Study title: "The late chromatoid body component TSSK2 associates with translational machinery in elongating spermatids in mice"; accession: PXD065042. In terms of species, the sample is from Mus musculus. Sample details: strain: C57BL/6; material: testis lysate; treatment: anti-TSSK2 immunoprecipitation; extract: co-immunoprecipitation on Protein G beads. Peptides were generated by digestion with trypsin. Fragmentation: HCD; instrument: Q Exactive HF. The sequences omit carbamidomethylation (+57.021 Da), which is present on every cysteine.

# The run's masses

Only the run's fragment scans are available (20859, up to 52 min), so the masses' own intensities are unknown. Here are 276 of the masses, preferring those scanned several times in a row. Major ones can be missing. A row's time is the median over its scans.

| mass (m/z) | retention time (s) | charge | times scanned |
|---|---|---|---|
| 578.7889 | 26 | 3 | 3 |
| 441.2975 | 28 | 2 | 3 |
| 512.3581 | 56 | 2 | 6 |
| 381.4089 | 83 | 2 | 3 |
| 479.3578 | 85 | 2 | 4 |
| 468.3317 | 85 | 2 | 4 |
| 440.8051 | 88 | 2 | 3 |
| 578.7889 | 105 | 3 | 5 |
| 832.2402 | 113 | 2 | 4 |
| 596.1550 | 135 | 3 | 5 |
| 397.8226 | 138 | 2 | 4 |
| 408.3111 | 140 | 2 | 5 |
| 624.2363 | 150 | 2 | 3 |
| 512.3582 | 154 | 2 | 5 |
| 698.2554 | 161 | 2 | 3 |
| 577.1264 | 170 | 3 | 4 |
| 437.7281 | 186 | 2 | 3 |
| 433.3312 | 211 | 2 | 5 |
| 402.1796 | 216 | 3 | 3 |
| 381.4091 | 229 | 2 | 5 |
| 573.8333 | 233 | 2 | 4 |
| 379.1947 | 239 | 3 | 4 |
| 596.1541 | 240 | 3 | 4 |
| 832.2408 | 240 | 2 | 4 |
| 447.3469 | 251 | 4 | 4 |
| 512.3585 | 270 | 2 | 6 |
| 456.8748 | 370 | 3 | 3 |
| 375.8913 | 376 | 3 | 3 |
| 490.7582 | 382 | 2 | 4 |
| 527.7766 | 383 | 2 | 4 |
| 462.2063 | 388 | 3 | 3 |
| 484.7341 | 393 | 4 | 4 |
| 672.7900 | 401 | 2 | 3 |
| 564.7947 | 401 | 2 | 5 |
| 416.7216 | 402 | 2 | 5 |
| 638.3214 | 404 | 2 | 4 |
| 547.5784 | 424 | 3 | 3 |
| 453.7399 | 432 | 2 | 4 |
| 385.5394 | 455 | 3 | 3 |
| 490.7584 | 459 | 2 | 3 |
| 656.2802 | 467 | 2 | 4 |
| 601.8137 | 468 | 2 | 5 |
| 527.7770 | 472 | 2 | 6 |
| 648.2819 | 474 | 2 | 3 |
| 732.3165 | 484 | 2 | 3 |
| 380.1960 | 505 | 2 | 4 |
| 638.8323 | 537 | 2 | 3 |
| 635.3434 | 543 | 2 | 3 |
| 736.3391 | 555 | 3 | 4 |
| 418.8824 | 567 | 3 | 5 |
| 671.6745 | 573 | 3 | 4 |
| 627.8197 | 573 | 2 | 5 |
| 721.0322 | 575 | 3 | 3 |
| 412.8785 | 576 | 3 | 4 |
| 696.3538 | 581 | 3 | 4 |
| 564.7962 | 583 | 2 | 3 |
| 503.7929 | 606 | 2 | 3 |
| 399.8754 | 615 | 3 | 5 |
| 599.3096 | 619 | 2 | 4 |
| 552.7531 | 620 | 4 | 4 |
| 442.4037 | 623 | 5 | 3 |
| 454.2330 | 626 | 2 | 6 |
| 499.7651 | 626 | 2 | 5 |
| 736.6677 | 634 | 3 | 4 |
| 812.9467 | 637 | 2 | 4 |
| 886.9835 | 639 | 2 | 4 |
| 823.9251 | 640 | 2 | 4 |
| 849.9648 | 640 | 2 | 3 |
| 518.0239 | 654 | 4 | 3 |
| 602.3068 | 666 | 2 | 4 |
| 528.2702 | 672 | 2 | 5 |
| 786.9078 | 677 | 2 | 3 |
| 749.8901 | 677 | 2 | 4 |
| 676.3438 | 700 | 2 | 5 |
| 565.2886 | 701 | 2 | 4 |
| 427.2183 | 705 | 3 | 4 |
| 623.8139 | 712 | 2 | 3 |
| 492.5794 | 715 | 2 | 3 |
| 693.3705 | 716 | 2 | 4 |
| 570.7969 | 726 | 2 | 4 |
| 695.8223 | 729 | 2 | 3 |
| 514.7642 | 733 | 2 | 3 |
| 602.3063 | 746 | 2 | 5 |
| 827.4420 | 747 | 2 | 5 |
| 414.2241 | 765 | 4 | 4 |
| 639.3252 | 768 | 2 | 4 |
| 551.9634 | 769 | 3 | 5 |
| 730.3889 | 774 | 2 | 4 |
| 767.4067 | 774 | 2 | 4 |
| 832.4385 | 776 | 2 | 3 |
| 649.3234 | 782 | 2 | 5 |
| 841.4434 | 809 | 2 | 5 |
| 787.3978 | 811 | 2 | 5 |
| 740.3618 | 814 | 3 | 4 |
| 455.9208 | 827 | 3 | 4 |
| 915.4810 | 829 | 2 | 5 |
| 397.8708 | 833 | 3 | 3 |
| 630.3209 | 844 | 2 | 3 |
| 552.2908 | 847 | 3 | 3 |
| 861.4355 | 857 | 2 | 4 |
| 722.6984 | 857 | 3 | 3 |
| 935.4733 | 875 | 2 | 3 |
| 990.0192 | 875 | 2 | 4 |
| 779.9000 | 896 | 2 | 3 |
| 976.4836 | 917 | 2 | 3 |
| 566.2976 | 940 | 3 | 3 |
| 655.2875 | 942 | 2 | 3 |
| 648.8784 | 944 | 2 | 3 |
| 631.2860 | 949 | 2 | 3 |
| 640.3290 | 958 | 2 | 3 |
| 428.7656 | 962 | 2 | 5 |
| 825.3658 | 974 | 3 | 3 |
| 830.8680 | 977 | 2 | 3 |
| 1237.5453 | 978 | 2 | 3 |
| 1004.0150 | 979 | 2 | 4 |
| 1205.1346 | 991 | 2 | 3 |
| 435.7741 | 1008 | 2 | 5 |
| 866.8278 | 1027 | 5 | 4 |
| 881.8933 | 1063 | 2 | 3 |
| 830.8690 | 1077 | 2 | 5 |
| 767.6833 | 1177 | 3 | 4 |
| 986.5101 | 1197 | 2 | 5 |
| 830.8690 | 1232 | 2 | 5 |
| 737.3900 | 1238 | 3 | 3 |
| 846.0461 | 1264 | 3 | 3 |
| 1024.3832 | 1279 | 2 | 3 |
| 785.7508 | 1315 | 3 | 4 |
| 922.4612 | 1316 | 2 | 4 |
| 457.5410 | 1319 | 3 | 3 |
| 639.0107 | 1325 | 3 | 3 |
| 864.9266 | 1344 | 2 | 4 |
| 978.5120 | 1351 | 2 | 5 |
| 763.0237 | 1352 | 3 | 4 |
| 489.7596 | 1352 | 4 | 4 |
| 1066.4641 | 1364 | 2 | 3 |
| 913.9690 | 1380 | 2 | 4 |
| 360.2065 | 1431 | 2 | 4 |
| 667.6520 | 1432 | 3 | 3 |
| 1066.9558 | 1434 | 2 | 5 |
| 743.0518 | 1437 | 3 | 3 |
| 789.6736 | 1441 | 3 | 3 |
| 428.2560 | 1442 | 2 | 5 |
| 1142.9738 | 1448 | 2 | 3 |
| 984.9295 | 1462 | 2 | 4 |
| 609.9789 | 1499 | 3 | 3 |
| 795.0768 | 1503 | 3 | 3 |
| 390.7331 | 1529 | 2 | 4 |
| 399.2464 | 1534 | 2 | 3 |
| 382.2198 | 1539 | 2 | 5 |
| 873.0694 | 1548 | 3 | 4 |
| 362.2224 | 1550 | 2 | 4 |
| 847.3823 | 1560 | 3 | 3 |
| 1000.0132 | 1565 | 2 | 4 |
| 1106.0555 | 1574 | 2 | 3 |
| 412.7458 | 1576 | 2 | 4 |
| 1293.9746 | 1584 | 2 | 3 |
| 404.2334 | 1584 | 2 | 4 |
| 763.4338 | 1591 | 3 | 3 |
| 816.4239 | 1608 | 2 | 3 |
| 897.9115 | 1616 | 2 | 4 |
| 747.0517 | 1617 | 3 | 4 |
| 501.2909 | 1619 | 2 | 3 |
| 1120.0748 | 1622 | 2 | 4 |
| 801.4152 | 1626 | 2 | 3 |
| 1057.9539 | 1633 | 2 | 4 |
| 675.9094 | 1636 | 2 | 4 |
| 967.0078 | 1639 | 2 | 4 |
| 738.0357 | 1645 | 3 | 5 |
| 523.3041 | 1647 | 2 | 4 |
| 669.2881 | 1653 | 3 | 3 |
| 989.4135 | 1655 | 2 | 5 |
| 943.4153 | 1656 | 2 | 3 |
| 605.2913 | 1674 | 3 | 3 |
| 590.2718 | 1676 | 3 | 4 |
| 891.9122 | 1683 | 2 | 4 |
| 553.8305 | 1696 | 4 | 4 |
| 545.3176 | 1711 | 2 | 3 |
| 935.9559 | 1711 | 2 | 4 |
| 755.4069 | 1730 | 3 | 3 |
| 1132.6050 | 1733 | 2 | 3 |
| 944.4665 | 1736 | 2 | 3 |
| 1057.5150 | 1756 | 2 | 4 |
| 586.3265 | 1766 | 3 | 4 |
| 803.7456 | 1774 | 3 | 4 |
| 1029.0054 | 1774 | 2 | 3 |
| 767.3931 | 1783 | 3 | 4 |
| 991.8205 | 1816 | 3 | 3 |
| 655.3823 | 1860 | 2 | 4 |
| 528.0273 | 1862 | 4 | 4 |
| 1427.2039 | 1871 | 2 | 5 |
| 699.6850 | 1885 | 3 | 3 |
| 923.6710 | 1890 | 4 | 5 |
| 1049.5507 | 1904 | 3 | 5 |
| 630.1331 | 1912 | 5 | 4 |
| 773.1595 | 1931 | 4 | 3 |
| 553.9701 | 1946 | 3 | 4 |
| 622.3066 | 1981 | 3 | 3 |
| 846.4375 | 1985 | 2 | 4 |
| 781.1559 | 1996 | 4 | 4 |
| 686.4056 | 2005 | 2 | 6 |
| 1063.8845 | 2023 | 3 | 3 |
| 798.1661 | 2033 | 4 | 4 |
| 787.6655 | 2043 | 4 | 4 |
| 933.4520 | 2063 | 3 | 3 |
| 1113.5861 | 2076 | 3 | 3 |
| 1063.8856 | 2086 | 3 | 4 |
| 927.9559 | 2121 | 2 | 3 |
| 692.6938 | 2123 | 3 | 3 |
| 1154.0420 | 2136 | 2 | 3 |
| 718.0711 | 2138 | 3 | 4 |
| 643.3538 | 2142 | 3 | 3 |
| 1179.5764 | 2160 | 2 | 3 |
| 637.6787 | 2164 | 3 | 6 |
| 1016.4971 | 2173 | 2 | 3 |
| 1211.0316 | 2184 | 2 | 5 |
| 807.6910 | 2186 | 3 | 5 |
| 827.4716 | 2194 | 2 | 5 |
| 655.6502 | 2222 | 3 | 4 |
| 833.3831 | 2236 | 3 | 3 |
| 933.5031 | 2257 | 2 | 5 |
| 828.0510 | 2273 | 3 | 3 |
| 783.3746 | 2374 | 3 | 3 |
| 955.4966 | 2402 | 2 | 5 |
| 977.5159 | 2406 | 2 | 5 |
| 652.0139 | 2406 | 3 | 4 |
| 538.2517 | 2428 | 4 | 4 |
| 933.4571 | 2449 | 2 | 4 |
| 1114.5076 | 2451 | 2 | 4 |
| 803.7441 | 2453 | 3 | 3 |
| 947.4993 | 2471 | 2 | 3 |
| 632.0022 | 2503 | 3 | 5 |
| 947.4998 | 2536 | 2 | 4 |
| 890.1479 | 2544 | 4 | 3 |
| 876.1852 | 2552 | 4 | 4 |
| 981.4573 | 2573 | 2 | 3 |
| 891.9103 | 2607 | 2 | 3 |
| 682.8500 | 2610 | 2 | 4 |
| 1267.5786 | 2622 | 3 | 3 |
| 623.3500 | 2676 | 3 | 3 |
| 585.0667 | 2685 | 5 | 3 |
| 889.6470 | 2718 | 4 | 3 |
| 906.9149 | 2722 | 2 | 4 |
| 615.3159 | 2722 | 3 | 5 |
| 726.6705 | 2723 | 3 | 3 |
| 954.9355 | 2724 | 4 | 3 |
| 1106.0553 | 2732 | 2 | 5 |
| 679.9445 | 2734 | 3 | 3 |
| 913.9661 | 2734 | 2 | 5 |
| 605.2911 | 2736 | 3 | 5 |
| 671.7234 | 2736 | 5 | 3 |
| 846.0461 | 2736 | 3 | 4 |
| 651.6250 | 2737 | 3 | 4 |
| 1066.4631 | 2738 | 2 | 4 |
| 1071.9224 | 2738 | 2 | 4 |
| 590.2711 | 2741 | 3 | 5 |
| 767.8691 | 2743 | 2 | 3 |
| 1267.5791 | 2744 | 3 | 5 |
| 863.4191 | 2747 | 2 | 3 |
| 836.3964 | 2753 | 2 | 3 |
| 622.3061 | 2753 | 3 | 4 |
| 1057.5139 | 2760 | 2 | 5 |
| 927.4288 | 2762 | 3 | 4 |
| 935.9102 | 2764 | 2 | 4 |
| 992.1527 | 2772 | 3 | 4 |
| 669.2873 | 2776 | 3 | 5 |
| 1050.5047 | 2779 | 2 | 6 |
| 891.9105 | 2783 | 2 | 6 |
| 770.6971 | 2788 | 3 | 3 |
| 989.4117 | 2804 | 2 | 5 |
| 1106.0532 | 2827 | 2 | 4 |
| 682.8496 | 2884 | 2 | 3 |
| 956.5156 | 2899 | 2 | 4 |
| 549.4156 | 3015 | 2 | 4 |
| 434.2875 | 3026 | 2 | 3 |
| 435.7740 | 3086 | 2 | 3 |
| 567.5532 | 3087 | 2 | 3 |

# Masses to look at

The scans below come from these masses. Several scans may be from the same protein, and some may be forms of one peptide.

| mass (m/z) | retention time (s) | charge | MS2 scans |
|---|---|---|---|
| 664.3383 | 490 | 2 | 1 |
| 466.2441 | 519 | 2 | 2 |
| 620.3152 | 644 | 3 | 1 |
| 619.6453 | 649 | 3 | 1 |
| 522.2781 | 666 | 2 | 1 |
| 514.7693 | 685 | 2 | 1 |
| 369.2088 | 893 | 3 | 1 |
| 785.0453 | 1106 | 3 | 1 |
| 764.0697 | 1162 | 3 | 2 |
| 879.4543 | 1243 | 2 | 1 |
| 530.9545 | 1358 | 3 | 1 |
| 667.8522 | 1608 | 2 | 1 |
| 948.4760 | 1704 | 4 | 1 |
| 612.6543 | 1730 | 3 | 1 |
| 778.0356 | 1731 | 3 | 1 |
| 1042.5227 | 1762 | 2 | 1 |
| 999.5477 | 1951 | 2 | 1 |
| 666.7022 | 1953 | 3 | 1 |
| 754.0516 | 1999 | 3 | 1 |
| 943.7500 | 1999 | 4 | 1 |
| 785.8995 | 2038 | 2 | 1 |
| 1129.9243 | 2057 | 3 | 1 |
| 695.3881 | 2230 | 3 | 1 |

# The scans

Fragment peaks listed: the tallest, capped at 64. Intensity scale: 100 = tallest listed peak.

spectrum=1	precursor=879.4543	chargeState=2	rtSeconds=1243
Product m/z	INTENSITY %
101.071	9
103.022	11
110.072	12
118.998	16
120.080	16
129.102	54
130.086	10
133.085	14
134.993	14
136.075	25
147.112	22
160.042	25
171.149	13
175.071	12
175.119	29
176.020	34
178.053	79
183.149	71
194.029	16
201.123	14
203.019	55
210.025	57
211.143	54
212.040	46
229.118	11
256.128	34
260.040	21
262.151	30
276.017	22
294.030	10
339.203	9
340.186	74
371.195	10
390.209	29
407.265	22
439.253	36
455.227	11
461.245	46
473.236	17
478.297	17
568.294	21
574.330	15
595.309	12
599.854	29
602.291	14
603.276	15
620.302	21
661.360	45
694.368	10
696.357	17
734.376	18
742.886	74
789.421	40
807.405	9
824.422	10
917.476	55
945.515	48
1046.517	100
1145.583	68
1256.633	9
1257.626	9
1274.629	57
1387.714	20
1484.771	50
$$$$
Candidate peptides:
  SSVPIEVEQQSLAQSR (near certain)
Protein: Glutamine rich 2 (Qrich2, A0A140LIY9)
Peak assignments:
y9 1046.517
PIE internal 340.186
y13²⁺ 742.886
PI-CO internal 183.149
y10 1145.583
y11 1274.629
y8 917.476
PI internal 211.143
y13 1484.771
y4 461.245
y6 661.360
y7 789.421
VPIE internal 439.253
b3-H2O 256.128
y2 262.151
y3 390.209
y1 175.119
PIEVE internal 568.294
y12 1387.714
y13-NH3²⁺ 734.376
PIEVEQ internal 696.357
y5 574.330
SL internal 201.123
b6-H2O 595.309
b2 175.071
EV internal 229.118
y12²⁺ 694.368
b4 371.195
y11-H2O iso1 1257.626
Q immonium 101.071
y11-H2O 1256.633

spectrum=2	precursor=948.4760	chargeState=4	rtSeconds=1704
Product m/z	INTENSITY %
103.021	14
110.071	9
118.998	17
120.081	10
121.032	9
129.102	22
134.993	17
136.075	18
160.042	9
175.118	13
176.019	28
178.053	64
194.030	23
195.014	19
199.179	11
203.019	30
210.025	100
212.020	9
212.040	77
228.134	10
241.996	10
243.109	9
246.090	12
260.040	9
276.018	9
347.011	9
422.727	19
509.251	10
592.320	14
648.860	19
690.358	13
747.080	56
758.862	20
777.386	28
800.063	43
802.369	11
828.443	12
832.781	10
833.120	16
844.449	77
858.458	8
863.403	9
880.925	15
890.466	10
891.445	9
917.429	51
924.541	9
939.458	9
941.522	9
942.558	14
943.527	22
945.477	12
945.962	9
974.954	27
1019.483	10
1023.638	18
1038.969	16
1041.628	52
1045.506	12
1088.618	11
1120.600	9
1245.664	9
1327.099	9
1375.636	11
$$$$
Candidate peptides:
  KLSTIQLGTVPPSTYQQGMMLPGMDREGTEQAAVR (toss-up)
Protein: Glutamine rich 2 (Qrich2, A0A140LIY9), if the peptide is right
Peak assignments:
b10 1041.628
y25³⁺ 917.429
y18²⁺ 974.954
y14²⁺ 758.862
Y immonium 136.075
y19²⁺ 1038.969
y16²⁺ 880.925
b9 942.558
y1 175.118
y25²⁺ 1375.636
b9-H2O 924.541
y24²⁺ 1327.099

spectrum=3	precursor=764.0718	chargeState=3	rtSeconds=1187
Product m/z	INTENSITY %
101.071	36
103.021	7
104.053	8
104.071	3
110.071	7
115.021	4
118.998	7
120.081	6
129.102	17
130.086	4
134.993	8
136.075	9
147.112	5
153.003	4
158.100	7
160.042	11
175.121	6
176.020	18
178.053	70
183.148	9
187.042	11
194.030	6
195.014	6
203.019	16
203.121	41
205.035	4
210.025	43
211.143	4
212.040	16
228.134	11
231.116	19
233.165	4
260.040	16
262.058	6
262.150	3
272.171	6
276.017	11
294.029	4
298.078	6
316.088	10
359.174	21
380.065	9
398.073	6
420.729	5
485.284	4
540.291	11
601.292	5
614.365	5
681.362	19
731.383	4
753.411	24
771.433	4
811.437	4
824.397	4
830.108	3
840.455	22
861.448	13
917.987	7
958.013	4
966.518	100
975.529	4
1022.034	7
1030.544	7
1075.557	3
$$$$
Candidate peptides:
  MVQPITDQRGPVQPETLQPR (very likely)
Protein: Glutamine rich 2 (Qrich2, A0A140LIY9)
Peak assignments:
y17²⁺ 966.518
a2 203.121
Q immonium 101.071
y13²⁺ 753.411
y7 840.455
b3 359.174
b2 231.116
y15²⁺ 861.448
M immonium 104.053
y18-NH3²⁺ 1022.034
y16²⁺ 917.987
y18²⁺ 1030.544
y2 272.171
y1 175.121
y5 614.365
y7²⁺ 420.729

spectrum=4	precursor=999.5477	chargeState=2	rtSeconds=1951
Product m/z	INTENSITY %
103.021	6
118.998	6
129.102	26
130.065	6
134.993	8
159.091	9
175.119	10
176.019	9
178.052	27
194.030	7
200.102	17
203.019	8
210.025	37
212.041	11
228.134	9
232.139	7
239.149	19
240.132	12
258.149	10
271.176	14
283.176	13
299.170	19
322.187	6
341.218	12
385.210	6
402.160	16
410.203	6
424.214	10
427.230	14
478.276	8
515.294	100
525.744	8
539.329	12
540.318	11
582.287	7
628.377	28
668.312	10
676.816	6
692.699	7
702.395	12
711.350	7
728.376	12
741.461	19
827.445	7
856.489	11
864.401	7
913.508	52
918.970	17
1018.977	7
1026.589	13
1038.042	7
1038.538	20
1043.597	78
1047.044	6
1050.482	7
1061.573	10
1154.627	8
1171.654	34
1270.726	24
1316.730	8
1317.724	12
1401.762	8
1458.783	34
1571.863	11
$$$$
Candidate peptides:
  AGAVQLGMVQPGAVQLGVFR (near certain)
Protein: Glutamine rich 2 (Qrich2, A0A140LIY9)
Peak assignments:
y10 1043.597
y11 1171.654
y14 1458.783
y12 1270.726
b4 299.170
b3 200.102
b5 427.230
a4 271.176
b8 728.376
VQL internal 341.218
y6-NH3 702.395
b6 540.318
y15 1571.863
y1 175.119
GAV internal 228.134
y13 1401.762
y11-NH3 1154.627
y4 478.276
b8-NH3 711.350
b9 827.445
b5-NH3 410.203
y2 322.187

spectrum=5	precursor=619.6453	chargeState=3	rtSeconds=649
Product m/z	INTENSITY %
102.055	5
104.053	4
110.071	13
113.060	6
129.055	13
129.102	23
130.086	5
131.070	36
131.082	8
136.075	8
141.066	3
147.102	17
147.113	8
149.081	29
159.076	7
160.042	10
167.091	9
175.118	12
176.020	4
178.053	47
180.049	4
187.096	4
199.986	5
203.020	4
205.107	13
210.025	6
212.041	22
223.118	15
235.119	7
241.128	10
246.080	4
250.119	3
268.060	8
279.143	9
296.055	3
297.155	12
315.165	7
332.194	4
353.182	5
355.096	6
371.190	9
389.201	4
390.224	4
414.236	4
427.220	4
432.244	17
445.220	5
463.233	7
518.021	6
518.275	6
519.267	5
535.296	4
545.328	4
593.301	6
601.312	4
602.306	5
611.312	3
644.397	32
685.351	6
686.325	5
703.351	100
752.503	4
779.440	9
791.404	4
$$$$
Candidate peptides:
  GTESLHGTHSAPHLPTSK (very likely)
Protein: Glutamine rich 2 (Qrich2, A0A140LIY9)
Peak assignments:
y1-H2O 129.102
y4 432.244
H immonium 110.071
y7 779.440
y1 147.113
a2 131.082
b2 159.076
y13²⁺ 685.351
E immonium 102.055
y1-NH3 130.086
y5 545.328
y7²⁺ 390.224
y4-H2O 414.236
b2-H2O 141.066

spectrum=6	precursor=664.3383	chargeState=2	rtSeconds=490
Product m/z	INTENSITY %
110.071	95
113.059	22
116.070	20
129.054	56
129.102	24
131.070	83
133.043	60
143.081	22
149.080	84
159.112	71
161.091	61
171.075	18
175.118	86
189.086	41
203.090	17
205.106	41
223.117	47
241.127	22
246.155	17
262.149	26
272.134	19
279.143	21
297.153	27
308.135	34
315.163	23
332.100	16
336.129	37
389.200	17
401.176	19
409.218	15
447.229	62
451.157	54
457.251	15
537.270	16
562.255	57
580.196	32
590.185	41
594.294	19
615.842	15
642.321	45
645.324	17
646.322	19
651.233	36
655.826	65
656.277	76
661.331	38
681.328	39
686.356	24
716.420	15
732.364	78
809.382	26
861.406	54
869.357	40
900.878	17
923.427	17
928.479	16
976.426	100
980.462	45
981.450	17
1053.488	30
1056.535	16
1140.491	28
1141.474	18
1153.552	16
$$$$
Candidate peptides:
  RDEQLPGQTQR (very likely)
Protein: Glutamine rich 2 (Qrich2, A0A140LIY9)
Peak assignments:
y1 175.118
parent-NH3²⁺ 655.826
b5 642.321
y6 686.356
b2 272.134
b3 401.176
b10 1153.552
y9 1056.535

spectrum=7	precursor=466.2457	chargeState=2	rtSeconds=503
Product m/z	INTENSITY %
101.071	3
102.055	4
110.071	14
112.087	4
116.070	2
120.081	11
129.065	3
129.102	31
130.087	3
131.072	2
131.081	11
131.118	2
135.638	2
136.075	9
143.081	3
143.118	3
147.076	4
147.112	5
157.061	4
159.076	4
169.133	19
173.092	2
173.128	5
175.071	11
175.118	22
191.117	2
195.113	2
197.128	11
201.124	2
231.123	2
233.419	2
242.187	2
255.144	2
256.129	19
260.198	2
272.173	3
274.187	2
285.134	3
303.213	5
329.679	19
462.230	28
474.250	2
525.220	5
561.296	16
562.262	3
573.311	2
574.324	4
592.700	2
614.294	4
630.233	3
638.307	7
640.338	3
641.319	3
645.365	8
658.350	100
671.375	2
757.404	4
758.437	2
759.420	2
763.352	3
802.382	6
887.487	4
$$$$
Candidate peptides:
  SSVPVGTER (near certain)
Protein: Glutamine rich 2 (Qrich2, A0A140LIY9)
Peak assignments:
y6 658.350
y4 462.230
y1 175.118
VP-CO internal 169.133
y6²⁺ 329.679
b3-H2O 256.129
y5 561.296
b2 175.071
VP internal 197.128
GT-CO internal 131.081
a2 147.076
R-NH3 immonium 112.087
b2-H2O 157.061
E immonium 102.055
GT internal 159.076
y6-H2O 640.338
y6-NH3 641.319

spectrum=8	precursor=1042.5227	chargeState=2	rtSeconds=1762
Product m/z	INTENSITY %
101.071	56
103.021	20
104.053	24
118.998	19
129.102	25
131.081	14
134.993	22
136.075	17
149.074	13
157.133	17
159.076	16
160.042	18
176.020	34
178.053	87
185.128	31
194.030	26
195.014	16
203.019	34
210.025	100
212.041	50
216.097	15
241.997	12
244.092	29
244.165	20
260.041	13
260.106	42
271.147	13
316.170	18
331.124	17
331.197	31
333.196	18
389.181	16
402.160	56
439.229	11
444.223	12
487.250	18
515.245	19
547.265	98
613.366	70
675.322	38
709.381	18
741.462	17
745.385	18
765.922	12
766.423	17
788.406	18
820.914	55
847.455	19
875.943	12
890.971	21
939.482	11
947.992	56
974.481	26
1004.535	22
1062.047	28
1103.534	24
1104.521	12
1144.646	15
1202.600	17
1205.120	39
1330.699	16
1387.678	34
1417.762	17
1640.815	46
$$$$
Candidate peptides:
  ALMQPGVGQVEWIQPGMSR (near certain)
Protein: Glutamine rich 2 (Qrich2, A0A140LIY9)
Peak assignments:
y5 547.265
Q immonium 101.071
y15²⁺ 820.914
y15 1640.815
y6 675.322
y12 1387.678
b2 185.128
y8 974.481
y9 1103.534
M immonium 104.053
y7 788.406
b3 316.170
a2 157.133
y10 1202.600
y16-H2O²⁺ 875.943
b4 444.223
PGVGQ internal 439.229

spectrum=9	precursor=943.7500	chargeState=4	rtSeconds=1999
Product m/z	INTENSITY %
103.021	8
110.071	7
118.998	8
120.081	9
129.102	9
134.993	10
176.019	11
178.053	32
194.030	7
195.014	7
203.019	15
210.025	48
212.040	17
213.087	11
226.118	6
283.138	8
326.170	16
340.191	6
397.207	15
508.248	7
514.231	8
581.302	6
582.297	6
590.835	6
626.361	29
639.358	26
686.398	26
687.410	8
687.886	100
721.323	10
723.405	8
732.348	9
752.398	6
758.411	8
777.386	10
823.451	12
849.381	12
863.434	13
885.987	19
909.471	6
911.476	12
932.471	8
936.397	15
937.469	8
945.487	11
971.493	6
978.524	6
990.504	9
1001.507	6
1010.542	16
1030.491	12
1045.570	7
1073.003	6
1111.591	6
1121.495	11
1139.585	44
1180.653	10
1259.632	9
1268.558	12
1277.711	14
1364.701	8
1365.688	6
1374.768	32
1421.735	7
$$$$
Candidate peptides:
  LDRIQPGMVEPGAGPQGLGQPDLAPPPFIHPGIFPR (very likely)
Protein: Glutamine rich 2 (Qrich2, A0A140LIY9)
Peak assignments:
y12²⁺ 687.886
b10 1139.585
y12 1374.768
b5 626.361
y6 686.398
y11²⁺ 639.358
y16²⁺ 885.987
VEP internal 326.170
b9 1010.542
PDLA internal 397.207
y11 1277.711
y7 823.451
b8 911.476
PD internal 213.087
y10 1180.653
F immonium 120.081
b13 1364.701
QPG internal 283.138
PGMVE internal 514.231
b19²⁺ 937.469
b6 723.405
b14 1421.735
PGAGPQ internal 508.248
H immonium 110.071
a10 1111.591
y10²⁺ 590.835
b20²⁺ 1001.507
QP internal 226.118
PQGLGQ internal 581.302
y18²⁺ 978.524

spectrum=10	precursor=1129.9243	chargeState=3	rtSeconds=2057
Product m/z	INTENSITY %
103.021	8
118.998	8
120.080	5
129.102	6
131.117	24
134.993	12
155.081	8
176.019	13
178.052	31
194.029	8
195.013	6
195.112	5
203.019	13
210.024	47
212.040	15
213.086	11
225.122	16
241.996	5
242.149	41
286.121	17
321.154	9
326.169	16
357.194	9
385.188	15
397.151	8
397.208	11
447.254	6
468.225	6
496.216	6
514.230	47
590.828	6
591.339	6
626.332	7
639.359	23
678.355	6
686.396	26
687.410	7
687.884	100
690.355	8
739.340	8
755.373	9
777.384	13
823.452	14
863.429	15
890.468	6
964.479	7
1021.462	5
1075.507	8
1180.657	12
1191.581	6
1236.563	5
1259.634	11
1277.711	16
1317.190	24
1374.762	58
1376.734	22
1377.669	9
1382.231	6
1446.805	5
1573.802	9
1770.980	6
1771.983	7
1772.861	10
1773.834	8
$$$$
Relative to scan 9, the neutral mass is about 384.22 Da lighter. The peaks in common include scan 9's y6, y7, y10, y10²⁺, y11, y11²⁺, y12 and y12²⁺. Moved by the same mass: that scan's b5 to 242.149 (b2 here), b9 to 626.332 (b6 here), b10 to 755.373 (b7 here).
Candidate peptides:
  IQPGMVEPGAGPQGLGQPDLAPPPFIHPGIFPR (very likely)
Protein: Glutamine rich 2 (Qrich2, A0A140LIY9)
Peak assignments:
y12²⁺ 687.884
y12 1374.762
PGMVE internal 514.230
b2 242.149
y6 686.396
y26²⁺ 1317.190
y11²⁺ 639.359
PGM internal 286.121
y11 1277.711
b2-NH3 225.122
VEP internal 326.169
PGMV internal 385.188
y7 823.452
y10 1180.657
PDLA internal 397.208
PD internal 213.086
b7 755.373
y31²⁺ 1573.802
PG internal 155.081
b6 626.332
y10²⁺ 590.828
F immonium 120.080
PP internal 195.112

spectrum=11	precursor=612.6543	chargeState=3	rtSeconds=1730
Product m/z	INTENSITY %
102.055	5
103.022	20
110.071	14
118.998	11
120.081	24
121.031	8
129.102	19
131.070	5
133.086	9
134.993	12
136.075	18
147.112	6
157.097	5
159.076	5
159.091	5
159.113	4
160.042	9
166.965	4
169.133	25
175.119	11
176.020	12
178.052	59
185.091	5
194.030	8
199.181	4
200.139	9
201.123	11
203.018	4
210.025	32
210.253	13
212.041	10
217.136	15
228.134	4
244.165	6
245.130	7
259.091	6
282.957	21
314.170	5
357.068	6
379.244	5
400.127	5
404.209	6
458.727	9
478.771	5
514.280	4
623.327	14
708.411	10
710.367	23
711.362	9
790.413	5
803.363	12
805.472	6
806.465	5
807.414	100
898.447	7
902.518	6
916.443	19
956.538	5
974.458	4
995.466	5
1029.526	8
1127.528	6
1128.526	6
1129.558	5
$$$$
Candidate peptides:
  HKFTSSDLLPSGMFLR (very likely)
Protein: Glutamine rich 2 (Qrich2, A0A140LIY9)
Peak assignments:
y7 807.414
F immonium 120.081
y6 710.367
b8 916.443
H immonium 110.071
y5 623.327
b7 803.363
y1 175.119
b8²⁺ 458.727
b9 1029.526
b8-H2O 898.447
y7²⁺ 404.209
b4 514.280

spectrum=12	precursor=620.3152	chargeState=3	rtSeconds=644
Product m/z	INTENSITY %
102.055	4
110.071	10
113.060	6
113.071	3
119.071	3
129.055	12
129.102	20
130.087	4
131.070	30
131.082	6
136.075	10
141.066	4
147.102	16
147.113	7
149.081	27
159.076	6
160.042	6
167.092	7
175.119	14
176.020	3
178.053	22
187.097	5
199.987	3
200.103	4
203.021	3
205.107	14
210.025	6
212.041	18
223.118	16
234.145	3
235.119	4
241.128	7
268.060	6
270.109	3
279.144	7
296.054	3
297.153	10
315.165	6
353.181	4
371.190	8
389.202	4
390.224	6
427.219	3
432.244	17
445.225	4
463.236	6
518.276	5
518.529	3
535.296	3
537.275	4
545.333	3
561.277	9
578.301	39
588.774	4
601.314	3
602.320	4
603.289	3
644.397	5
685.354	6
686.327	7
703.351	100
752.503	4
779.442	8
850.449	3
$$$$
Candidate peptides:
  GTESLHGTHSAPHLPTSK via the M+2 peak (very likely)
Protein: Glutamine rich 2 (Qrich2, A0A140LIY9)
Peak assignments:
y1-H2O 129.102
y4 432.244
H immonium 110.071
y7 779.442
y1 147.113
b2 159.076
a2 131.082
y7²⁺ 390.224
y13²⁺ 685.354
y1-NH3 130.087
E immonium 102.055
b2-H2O 141.066
y2 234.145
y5 545.333
b3-H2O 270.109

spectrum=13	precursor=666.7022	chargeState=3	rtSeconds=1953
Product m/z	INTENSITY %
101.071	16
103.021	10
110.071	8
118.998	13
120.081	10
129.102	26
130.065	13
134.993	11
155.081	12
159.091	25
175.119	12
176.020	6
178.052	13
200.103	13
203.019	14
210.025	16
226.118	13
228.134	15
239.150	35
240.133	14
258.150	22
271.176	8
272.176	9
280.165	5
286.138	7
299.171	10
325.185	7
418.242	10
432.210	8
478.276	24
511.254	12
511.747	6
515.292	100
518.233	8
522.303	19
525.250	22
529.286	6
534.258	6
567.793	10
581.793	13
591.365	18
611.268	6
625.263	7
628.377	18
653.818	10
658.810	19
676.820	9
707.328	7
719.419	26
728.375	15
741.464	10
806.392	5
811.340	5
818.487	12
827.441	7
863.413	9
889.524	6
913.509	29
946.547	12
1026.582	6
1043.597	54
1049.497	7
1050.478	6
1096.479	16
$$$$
Same neutral mass as scan 4, at another charge and at about the same time. The peaks in common include that scan's b3, b4, b8, b9, y1, y4 and y10.
Candidate peptides:
  AGAVQLGMVQPGAVQLGVFR (near certain)
Protein: Glutamine rich 2 (Qrich2, A0A140LIY9)
Peak assignments:
y10 1043.597
y6 719.419
y4 478.276
y10²⁺ 522.303
y5 591.365
a2 101.071
b8 728.375
GAV internal 228.134
PGA internal 226.118
b3 200.103
y7 818.487
y9 946.547
y1 175.119
F immonium 120.081
b4 299.171
a4 271.176
VQP internal 325.185
b9 827.441
y8 889.524

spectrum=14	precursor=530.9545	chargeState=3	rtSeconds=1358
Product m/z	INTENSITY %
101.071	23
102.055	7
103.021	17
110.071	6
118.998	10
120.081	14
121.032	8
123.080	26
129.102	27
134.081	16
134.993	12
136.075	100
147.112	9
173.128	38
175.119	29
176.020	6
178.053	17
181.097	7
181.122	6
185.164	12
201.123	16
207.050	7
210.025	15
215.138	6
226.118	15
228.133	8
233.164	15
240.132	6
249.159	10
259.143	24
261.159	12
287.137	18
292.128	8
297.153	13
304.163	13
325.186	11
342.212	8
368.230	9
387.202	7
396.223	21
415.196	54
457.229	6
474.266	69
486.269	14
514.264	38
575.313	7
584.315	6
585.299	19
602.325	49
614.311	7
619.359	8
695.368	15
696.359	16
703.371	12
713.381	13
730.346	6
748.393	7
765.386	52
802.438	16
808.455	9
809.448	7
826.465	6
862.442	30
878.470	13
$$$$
Candidate peptides:
  QKDIEVLYQGIER (near certain)
Protein: Glutamine rich 2 (Qrich2, A0A140LIY9)
Peak assignments:
Y immonium 136.075
y4 474.266
y6 765.386
y5 602.325
y1 175.119
a1 101.071
y5-NH3 585.299
y2-NH3 287.137
b6-NH3 696.359
b6-H2O 695.368
b2-H2O²⁺ 120.081
b6 713.381
y7 878.470
y2 304.163
b7-H2O 808.455
YQ internal 292.128
E immonium 102.055
b5 614.311
b2-NH3 240.132
y5-H2O 584.315
DIEV internal 457.229
b7 826.465

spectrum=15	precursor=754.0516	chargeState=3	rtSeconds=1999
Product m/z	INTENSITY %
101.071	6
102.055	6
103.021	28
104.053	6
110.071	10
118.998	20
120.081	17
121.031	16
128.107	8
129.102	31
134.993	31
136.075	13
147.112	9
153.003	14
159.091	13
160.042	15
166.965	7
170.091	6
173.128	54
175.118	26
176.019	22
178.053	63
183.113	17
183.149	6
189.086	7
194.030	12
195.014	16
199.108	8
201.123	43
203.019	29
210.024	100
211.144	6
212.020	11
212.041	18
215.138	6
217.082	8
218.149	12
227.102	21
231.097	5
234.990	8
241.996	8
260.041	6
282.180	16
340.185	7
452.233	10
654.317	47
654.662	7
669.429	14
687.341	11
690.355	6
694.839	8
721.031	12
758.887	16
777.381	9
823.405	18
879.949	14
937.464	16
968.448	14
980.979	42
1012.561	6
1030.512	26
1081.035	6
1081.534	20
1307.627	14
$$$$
Candidate peptides:
  VTVSDIEKELNELRESQDR (near certain)
Protein: Glutamine rich 2 (Qrich2, A0A140LIY9)
Peak assignments:
a2 173.128
y16³⁺ 654.317
b2 201.123
y16²⁺ 980.979
y17²⁺ 1030.512
y1 175.118
y13²⁺ 823.405
b2-H2O 183.113
b3-H2O 282.180
y12²⁺ 758.887
y15²⁺ 937.464
y14²⁺ 879.949
y18³⁺ 721.031
y17³⁺ 687.341
y7²⁺ 452.233
y11²⁺ 694.839
Q immonium 101.071
E immonium 102.055
y18²⁺ 1081.035

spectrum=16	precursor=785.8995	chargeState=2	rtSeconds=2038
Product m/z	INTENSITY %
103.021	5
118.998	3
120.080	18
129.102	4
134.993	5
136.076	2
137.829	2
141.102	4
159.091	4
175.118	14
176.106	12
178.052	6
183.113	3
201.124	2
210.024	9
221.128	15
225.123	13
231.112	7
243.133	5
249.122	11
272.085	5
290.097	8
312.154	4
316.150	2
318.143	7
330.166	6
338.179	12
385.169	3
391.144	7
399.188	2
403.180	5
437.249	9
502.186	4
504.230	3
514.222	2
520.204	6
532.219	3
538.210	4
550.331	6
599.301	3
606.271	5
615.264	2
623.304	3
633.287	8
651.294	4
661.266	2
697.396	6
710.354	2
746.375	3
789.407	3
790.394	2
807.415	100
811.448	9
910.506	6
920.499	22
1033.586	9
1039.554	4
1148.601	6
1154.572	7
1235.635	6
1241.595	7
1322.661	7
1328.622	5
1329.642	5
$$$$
Compared with scan 11, this peptide measures about 265.16 Da lighter. Recurring here: that scan's y1, y6 and y7. Moved by the same mass: scan 11's b4 to 249.122 (b2 here), b7 to 538.210 (b5 here), b8 to 651.294 (b6 here).
Candidate peptides:
  FTSSDLLPSGMFLR (near certain)
Protein: Glutamine rich 2 (Qrich2, A0A140LIY9)
Peak assignments:
y7 807.415
y8 920.499
F immonium 120.080
a2 221.128
y1 175.118
b2 249.122
y9 1033.586
b6-H2O 633.287
SSD internal 290.097
TSSD internal 391.144
y12 1322.661
b2-H2O 231.112
b3-H2O 318.143
y10 1148.601
b5-H2O 520.204
y11 1235.635
SSDL internal 403.180
SSD-H2O internal 272.085
b5 538.210
b6 651.294
a6 623.304
b7-H2O 746.375
y7-H2O 789.407
y6 710.354
SDL internal 316.150
y7-NH3 790.394

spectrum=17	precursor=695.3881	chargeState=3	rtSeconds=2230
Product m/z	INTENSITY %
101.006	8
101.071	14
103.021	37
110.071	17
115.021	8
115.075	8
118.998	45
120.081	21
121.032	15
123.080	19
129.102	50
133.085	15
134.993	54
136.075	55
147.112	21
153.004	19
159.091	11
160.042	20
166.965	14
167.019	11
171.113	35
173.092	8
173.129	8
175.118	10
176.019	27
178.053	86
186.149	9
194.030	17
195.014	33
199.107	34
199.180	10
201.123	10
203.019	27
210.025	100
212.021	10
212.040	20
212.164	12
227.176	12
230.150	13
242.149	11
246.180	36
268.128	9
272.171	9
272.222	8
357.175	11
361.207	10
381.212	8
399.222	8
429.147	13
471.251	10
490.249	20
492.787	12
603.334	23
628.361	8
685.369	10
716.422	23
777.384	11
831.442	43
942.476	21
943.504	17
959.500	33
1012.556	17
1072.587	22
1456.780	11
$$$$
Candidate peptides:
  TPSLTKPTSVLQDLIEDVK (near certain)
Protein: Glutamine rich 2 (Qrich2, A0A140LIY9)
Peak assignments:
y1-H2O 129.102
y7 831.442
y2 246.180
a2 171.113
b2 199.107
y8 959.500
y5 603.334
y6 716.422
y9 1072.587
y1 147.112
y8-NH3 942.476
y4 490.249
b10 1012.556
Q immonium 101.071
LQD internal 357.175
y13 1456.780
y3 361.207
y8-H2O²⁺ 471.251
b3-H2O 268.128
b4 399.222
b4-H2O 381.212
b6 628.361

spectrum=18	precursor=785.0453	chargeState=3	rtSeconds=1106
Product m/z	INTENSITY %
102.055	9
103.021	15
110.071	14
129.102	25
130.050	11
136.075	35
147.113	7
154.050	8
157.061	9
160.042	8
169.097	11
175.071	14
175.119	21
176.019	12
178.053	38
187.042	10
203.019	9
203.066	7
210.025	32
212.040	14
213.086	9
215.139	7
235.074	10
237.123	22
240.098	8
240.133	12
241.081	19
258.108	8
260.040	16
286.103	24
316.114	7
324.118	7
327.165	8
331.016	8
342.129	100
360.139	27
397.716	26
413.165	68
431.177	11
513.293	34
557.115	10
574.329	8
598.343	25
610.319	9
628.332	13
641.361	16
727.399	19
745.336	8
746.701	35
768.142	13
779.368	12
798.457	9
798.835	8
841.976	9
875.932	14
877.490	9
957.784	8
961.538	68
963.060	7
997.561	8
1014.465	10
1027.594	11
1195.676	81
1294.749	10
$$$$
Candidate peptides:
  DMAREPSQVISETDRQTYAR (toss-up)
Protein: Glutamine rich 2 (Qrich2, A0A140LIY9), if the peptide is right
Peak assignments:
Y immonium 136.075
y19³⁺ 746.701
y6²⁺ 397.716
y1 175.119
y15²⁺ 875.932
parent-NH3³⁺ 779.368
b9 1014.465
E immonium 102.055

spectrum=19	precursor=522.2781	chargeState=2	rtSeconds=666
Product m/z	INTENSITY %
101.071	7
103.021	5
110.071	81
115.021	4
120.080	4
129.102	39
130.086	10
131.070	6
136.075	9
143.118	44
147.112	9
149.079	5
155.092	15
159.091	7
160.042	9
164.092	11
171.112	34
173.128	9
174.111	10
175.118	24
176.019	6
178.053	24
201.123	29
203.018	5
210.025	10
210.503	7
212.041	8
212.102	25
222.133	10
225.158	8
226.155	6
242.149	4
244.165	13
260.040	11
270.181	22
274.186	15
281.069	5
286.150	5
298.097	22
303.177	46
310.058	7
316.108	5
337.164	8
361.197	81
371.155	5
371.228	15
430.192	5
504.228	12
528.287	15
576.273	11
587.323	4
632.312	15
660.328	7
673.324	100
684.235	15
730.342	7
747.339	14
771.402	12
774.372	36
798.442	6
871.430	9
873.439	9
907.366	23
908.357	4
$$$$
Candidate peptides:
  GLVTPGTDQR (near certain)
Protein: Glutamine rich 2 (Qrich2, A0A140LIY9)
Peak assignments:
y6 673.324
y2 303.177
a2 143.118
y7 774.372
b2 171.112
y1 175.118
b3 270.181
b4 371.228
y5 576.273
y8 873.439
y6²⁺ 337.164
Q immonium 101.071
y2-NH3 286.150
PGTD internal 371.155

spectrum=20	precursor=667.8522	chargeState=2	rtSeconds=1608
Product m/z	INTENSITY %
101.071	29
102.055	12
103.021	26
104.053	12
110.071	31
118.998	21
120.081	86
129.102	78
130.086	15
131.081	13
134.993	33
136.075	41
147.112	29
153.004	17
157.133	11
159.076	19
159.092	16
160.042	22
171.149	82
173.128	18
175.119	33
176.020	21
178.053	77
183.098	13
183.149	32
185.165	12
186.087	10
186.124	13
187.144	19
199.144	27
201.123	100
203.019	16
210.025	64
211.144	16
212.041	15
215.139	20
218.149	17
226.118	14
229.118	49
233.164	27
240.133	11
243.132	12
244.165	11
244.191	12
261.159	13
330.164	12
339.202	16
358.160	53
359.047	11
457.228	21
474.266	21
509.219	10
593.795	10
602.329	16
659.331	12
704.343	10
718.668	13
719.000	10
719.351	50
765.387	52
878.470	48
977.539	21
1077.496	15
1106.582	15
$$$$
Against scan 14, the neutral mass is about 256.15 Da lighter. Recurring here: that scan's y1, y4, y5, y6 and y7. Shifted by that mass: scan 14's b5 to 358.160 (b3 here), b6 to 457.228 (b4 here).
Candidate peptides:
  DIEVLYQGIER (near certain)
Protein: Glutamine rich 2 (Qrich2, A0A140LIY9)
Peak assignments:
a2 201.123
b3 358.160
y6 765.387
b2 229.118
y7 878.470
Y immonium 136.075
y1 175.119
Q immonium 101.071
y8 977.539
y4 474.266
b4 457.228
y5 602.329
y9 1106.582
a3 330.164
E immonium 102.055
parent-NH3²⁺ 659.331

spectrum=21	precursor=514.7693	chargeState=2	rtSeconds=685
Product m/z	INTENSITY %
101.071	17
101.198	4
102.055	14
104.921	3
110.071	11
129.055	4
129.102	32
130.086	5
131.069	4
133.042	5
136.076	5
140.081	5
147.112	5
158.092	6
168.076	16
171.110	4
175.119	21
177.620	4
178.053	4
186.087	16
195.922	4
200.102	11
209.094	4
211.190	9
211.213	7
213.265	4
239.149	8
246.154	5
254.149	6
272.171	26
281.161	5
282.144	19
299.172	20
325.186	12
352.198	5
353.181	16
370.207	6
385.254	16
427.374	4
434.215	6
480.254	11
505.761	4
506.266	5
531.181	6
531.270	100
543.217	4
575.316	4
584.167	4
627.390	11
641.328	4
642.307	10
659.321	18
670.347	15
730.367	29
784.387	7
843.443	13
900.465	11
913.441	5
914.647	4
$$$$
Candidate peptides:
  QGLAQPGMAR (near certain)
Protein: Glutamine rich 2 (Qrich2, A0A140LIY9)
Peak assignments:
y5 531.270
y7 730.367
y1 175.119
b3 299.172
b3-NH3 282.144
y6 659.321
a1 101.071
b2-H2O 168.076
b2 186.087
b4-NH3 353.181
y8 843.443
b5-H2O 480.254
y9 900.465
AQ internal 200.102
y6-NH3 642.307
y4 434.215
b4 370.207
a2 158.092
parent-NH3²⁺ 506.266
y2 246.154
b3-H2O 281.161
b4-H2O 352.198
parent-H2O²⁺ 505.761
GL internal 171.110

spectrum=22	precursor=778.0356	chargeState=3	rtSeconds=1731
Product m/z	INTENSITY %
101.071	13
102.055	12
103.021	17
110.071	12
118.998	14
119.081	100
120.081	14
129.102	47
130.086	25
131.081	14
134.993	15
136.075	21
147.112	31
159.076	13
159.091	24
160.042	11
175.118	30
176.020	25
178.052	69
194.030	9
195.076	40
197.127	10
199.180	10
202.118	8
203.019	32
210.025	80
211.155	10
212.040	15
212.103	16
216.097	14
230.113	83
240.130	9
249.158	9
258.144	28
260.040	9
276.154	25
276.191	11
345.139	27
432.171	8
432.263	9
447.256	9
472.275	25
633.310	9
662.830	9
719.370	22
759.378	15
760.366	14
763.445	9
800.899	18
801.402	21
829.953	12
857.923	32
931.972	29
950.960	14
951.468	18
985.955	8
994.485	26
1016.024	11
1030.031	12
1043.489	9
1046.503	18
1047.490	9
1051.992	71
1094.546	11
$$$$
Candidate peptides:
  TQDSWNYLQQFSSVSETRR (near certain)
Protein: Glutamine rich 2 (Qrich2, A0A140LIY9)
Peak assignments:
b2 230.113
y17²⁺ 1051.992
y14²⁺ 857.923
y1 175.118
b3 345.139
y16²⁺ 994.485
W immonium 159.091
y12²⁺ 719.370
y13²⁺ iso1 801.402
Y immonium 136.075
y13²⁺ 800.899
y15²⁺ iso1 951.468
b2-H2O 212.103
F immonium 120.081
y15²⁺ 950.960
Q immonium 101.071
E immonium 102.055
y11²⁺ 662.830
y3 432.263
y17-NH3²⁺ 1043.489
b4 432.171
a2 202.118
y16-NH3²⁺ 985.955

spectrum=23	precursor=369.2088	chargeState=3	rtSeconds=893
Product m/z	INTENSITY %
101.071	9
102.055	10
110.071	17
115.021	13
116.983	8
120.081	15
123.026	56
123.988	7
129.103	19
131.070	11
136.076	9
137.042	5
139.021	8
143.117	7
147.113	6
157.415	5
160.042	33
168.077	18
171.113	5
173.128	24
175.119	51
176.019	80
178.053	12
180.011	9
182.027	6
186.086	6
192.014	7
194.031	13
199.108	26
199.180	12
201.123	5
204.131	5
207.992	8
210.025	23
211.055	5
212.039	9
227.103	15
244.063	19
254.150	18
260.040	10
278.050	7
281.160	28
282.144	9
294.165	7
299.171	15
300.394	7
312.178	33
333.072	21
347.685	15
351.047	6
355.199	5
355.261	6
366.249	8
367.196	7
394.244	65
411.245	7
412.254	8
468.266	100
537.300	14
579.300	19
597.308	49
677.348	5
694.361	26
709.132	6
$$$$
Candidate peptides:
  QGILPEGVHR (near certain)
Protein: Glutamine rich 2 (Qrich2, A0A140LIY9)
Peak assignments:
y4 468.266
b4-H2O 394.244
y1 175.119
y5 597.308
y2 312.178
b3-H2O 281.160
y6 694.361
PE-CO internal 199.108
y5-H2O 579.300
b2-H2O 168.077
H immonium 110.071
PE internal 227.103
y6²⁺ 347.685
b3 299.171
E immonium 102.055
b3-NH3 282.144
a1 101.071
b4 412.254
y2-H2O 294.165
y3 411.245
GI-CO internal 143.117
b2 186.086
GI internal 171.113

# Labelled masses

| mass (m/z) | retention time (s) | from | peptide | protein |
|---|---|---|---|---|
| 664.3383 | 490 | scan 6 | RDEQLPGQTQR | Qrich2 |
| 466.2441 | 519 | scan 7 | SSVPVGTER | Qrich2 |
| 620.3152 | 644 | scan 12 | GTESLHGTHSAPHLPTSK via the M+2 peak | Qrich2 |
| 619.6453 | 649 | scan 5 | GTESLHGTHSAPHLPTSK | Qrich2 |
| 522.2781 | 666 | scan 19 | GLVTPGTDQR | Qrich2 |
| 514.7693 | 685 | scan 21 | QGLAQPGMAR | Qrich2 |
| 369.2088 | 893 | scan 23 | QGILPEGVHR | Qrich2 |
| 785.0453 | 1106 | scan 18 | DMAREPSQVISETDRQTYAR (uncertain) | Qrich2, if the peptide is right |
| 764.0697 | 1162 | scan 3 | MVQPITDQRGPVQPETLQPR | Qrich2 |
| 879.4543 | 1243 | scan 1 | SSVPIEVEQQSLAQSR | Qrich2 |
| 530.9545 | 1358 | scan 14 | QKDIEVLYQGIER | Qrich2 |
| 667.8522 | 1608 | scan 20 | DIEVLYQGIER | Qrich2 |
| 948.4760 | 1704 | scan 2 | KLSTIQLGTVPPSTYQQGMMLPGMDREGTEQAAVR (uncertain) | Qrich2, if the peptide is right |
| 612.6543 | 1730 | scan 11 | HKFTSSDLLPSGMFLR | Qrich2 |
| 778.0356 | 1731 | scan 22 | TQDSWNYLQQFSSVSETRR | Qrich2 |
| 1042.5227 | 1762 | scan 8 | ALMQPGVGQVEWIQPGMSR | Qrich2 |
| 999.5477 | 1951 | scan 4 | AGAVQLGMVQPGAVQLGVFR | Qrich2 |
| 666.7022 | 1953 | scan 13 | AGAVQLGMVQPGAVQLGVFR | Qrich2 |
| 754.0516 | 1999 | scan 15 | VTVSDIEKELNELRESQDR | Qrich2 |
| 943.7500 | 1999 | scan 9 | LDRIQPGMVEPGAGPQGLGQPDLAPPPFIHPGIFPR | Qrich2 |
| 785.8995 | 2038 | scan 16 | FTSSDLLPSGMFLR | Qrich2 |
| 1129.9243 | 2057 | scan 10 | IQPGMVEPGAGPQGLGQPDLAPPPFIHPGIFPR | Qrich2 |
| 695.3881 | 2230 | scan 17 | TPSLTKPTSVLQDLIEDVK | Qrich2 |

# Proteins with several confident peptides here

- Scans 1, 3, 4, 5, 6, 7, 8, 9, 10, 11, 12, 13, 14, 15, 16, 17, 19, 20, 21, 22 and 23: 19 peptides of Glutamine rich 2 (Qrich2, A0A140LIY9). These scans cover residues 63-80, 185-203, 282-297, 346-356, 495-504, 564-572, 584-599, 936-955, 1111-1129, 1160-1169, 1290-1309, 1423-1458, 1515-1524, 1583-1601, 1723-1741 and 1882-1894 of its 2337 residues. Scans 2 and 18 may belong here too.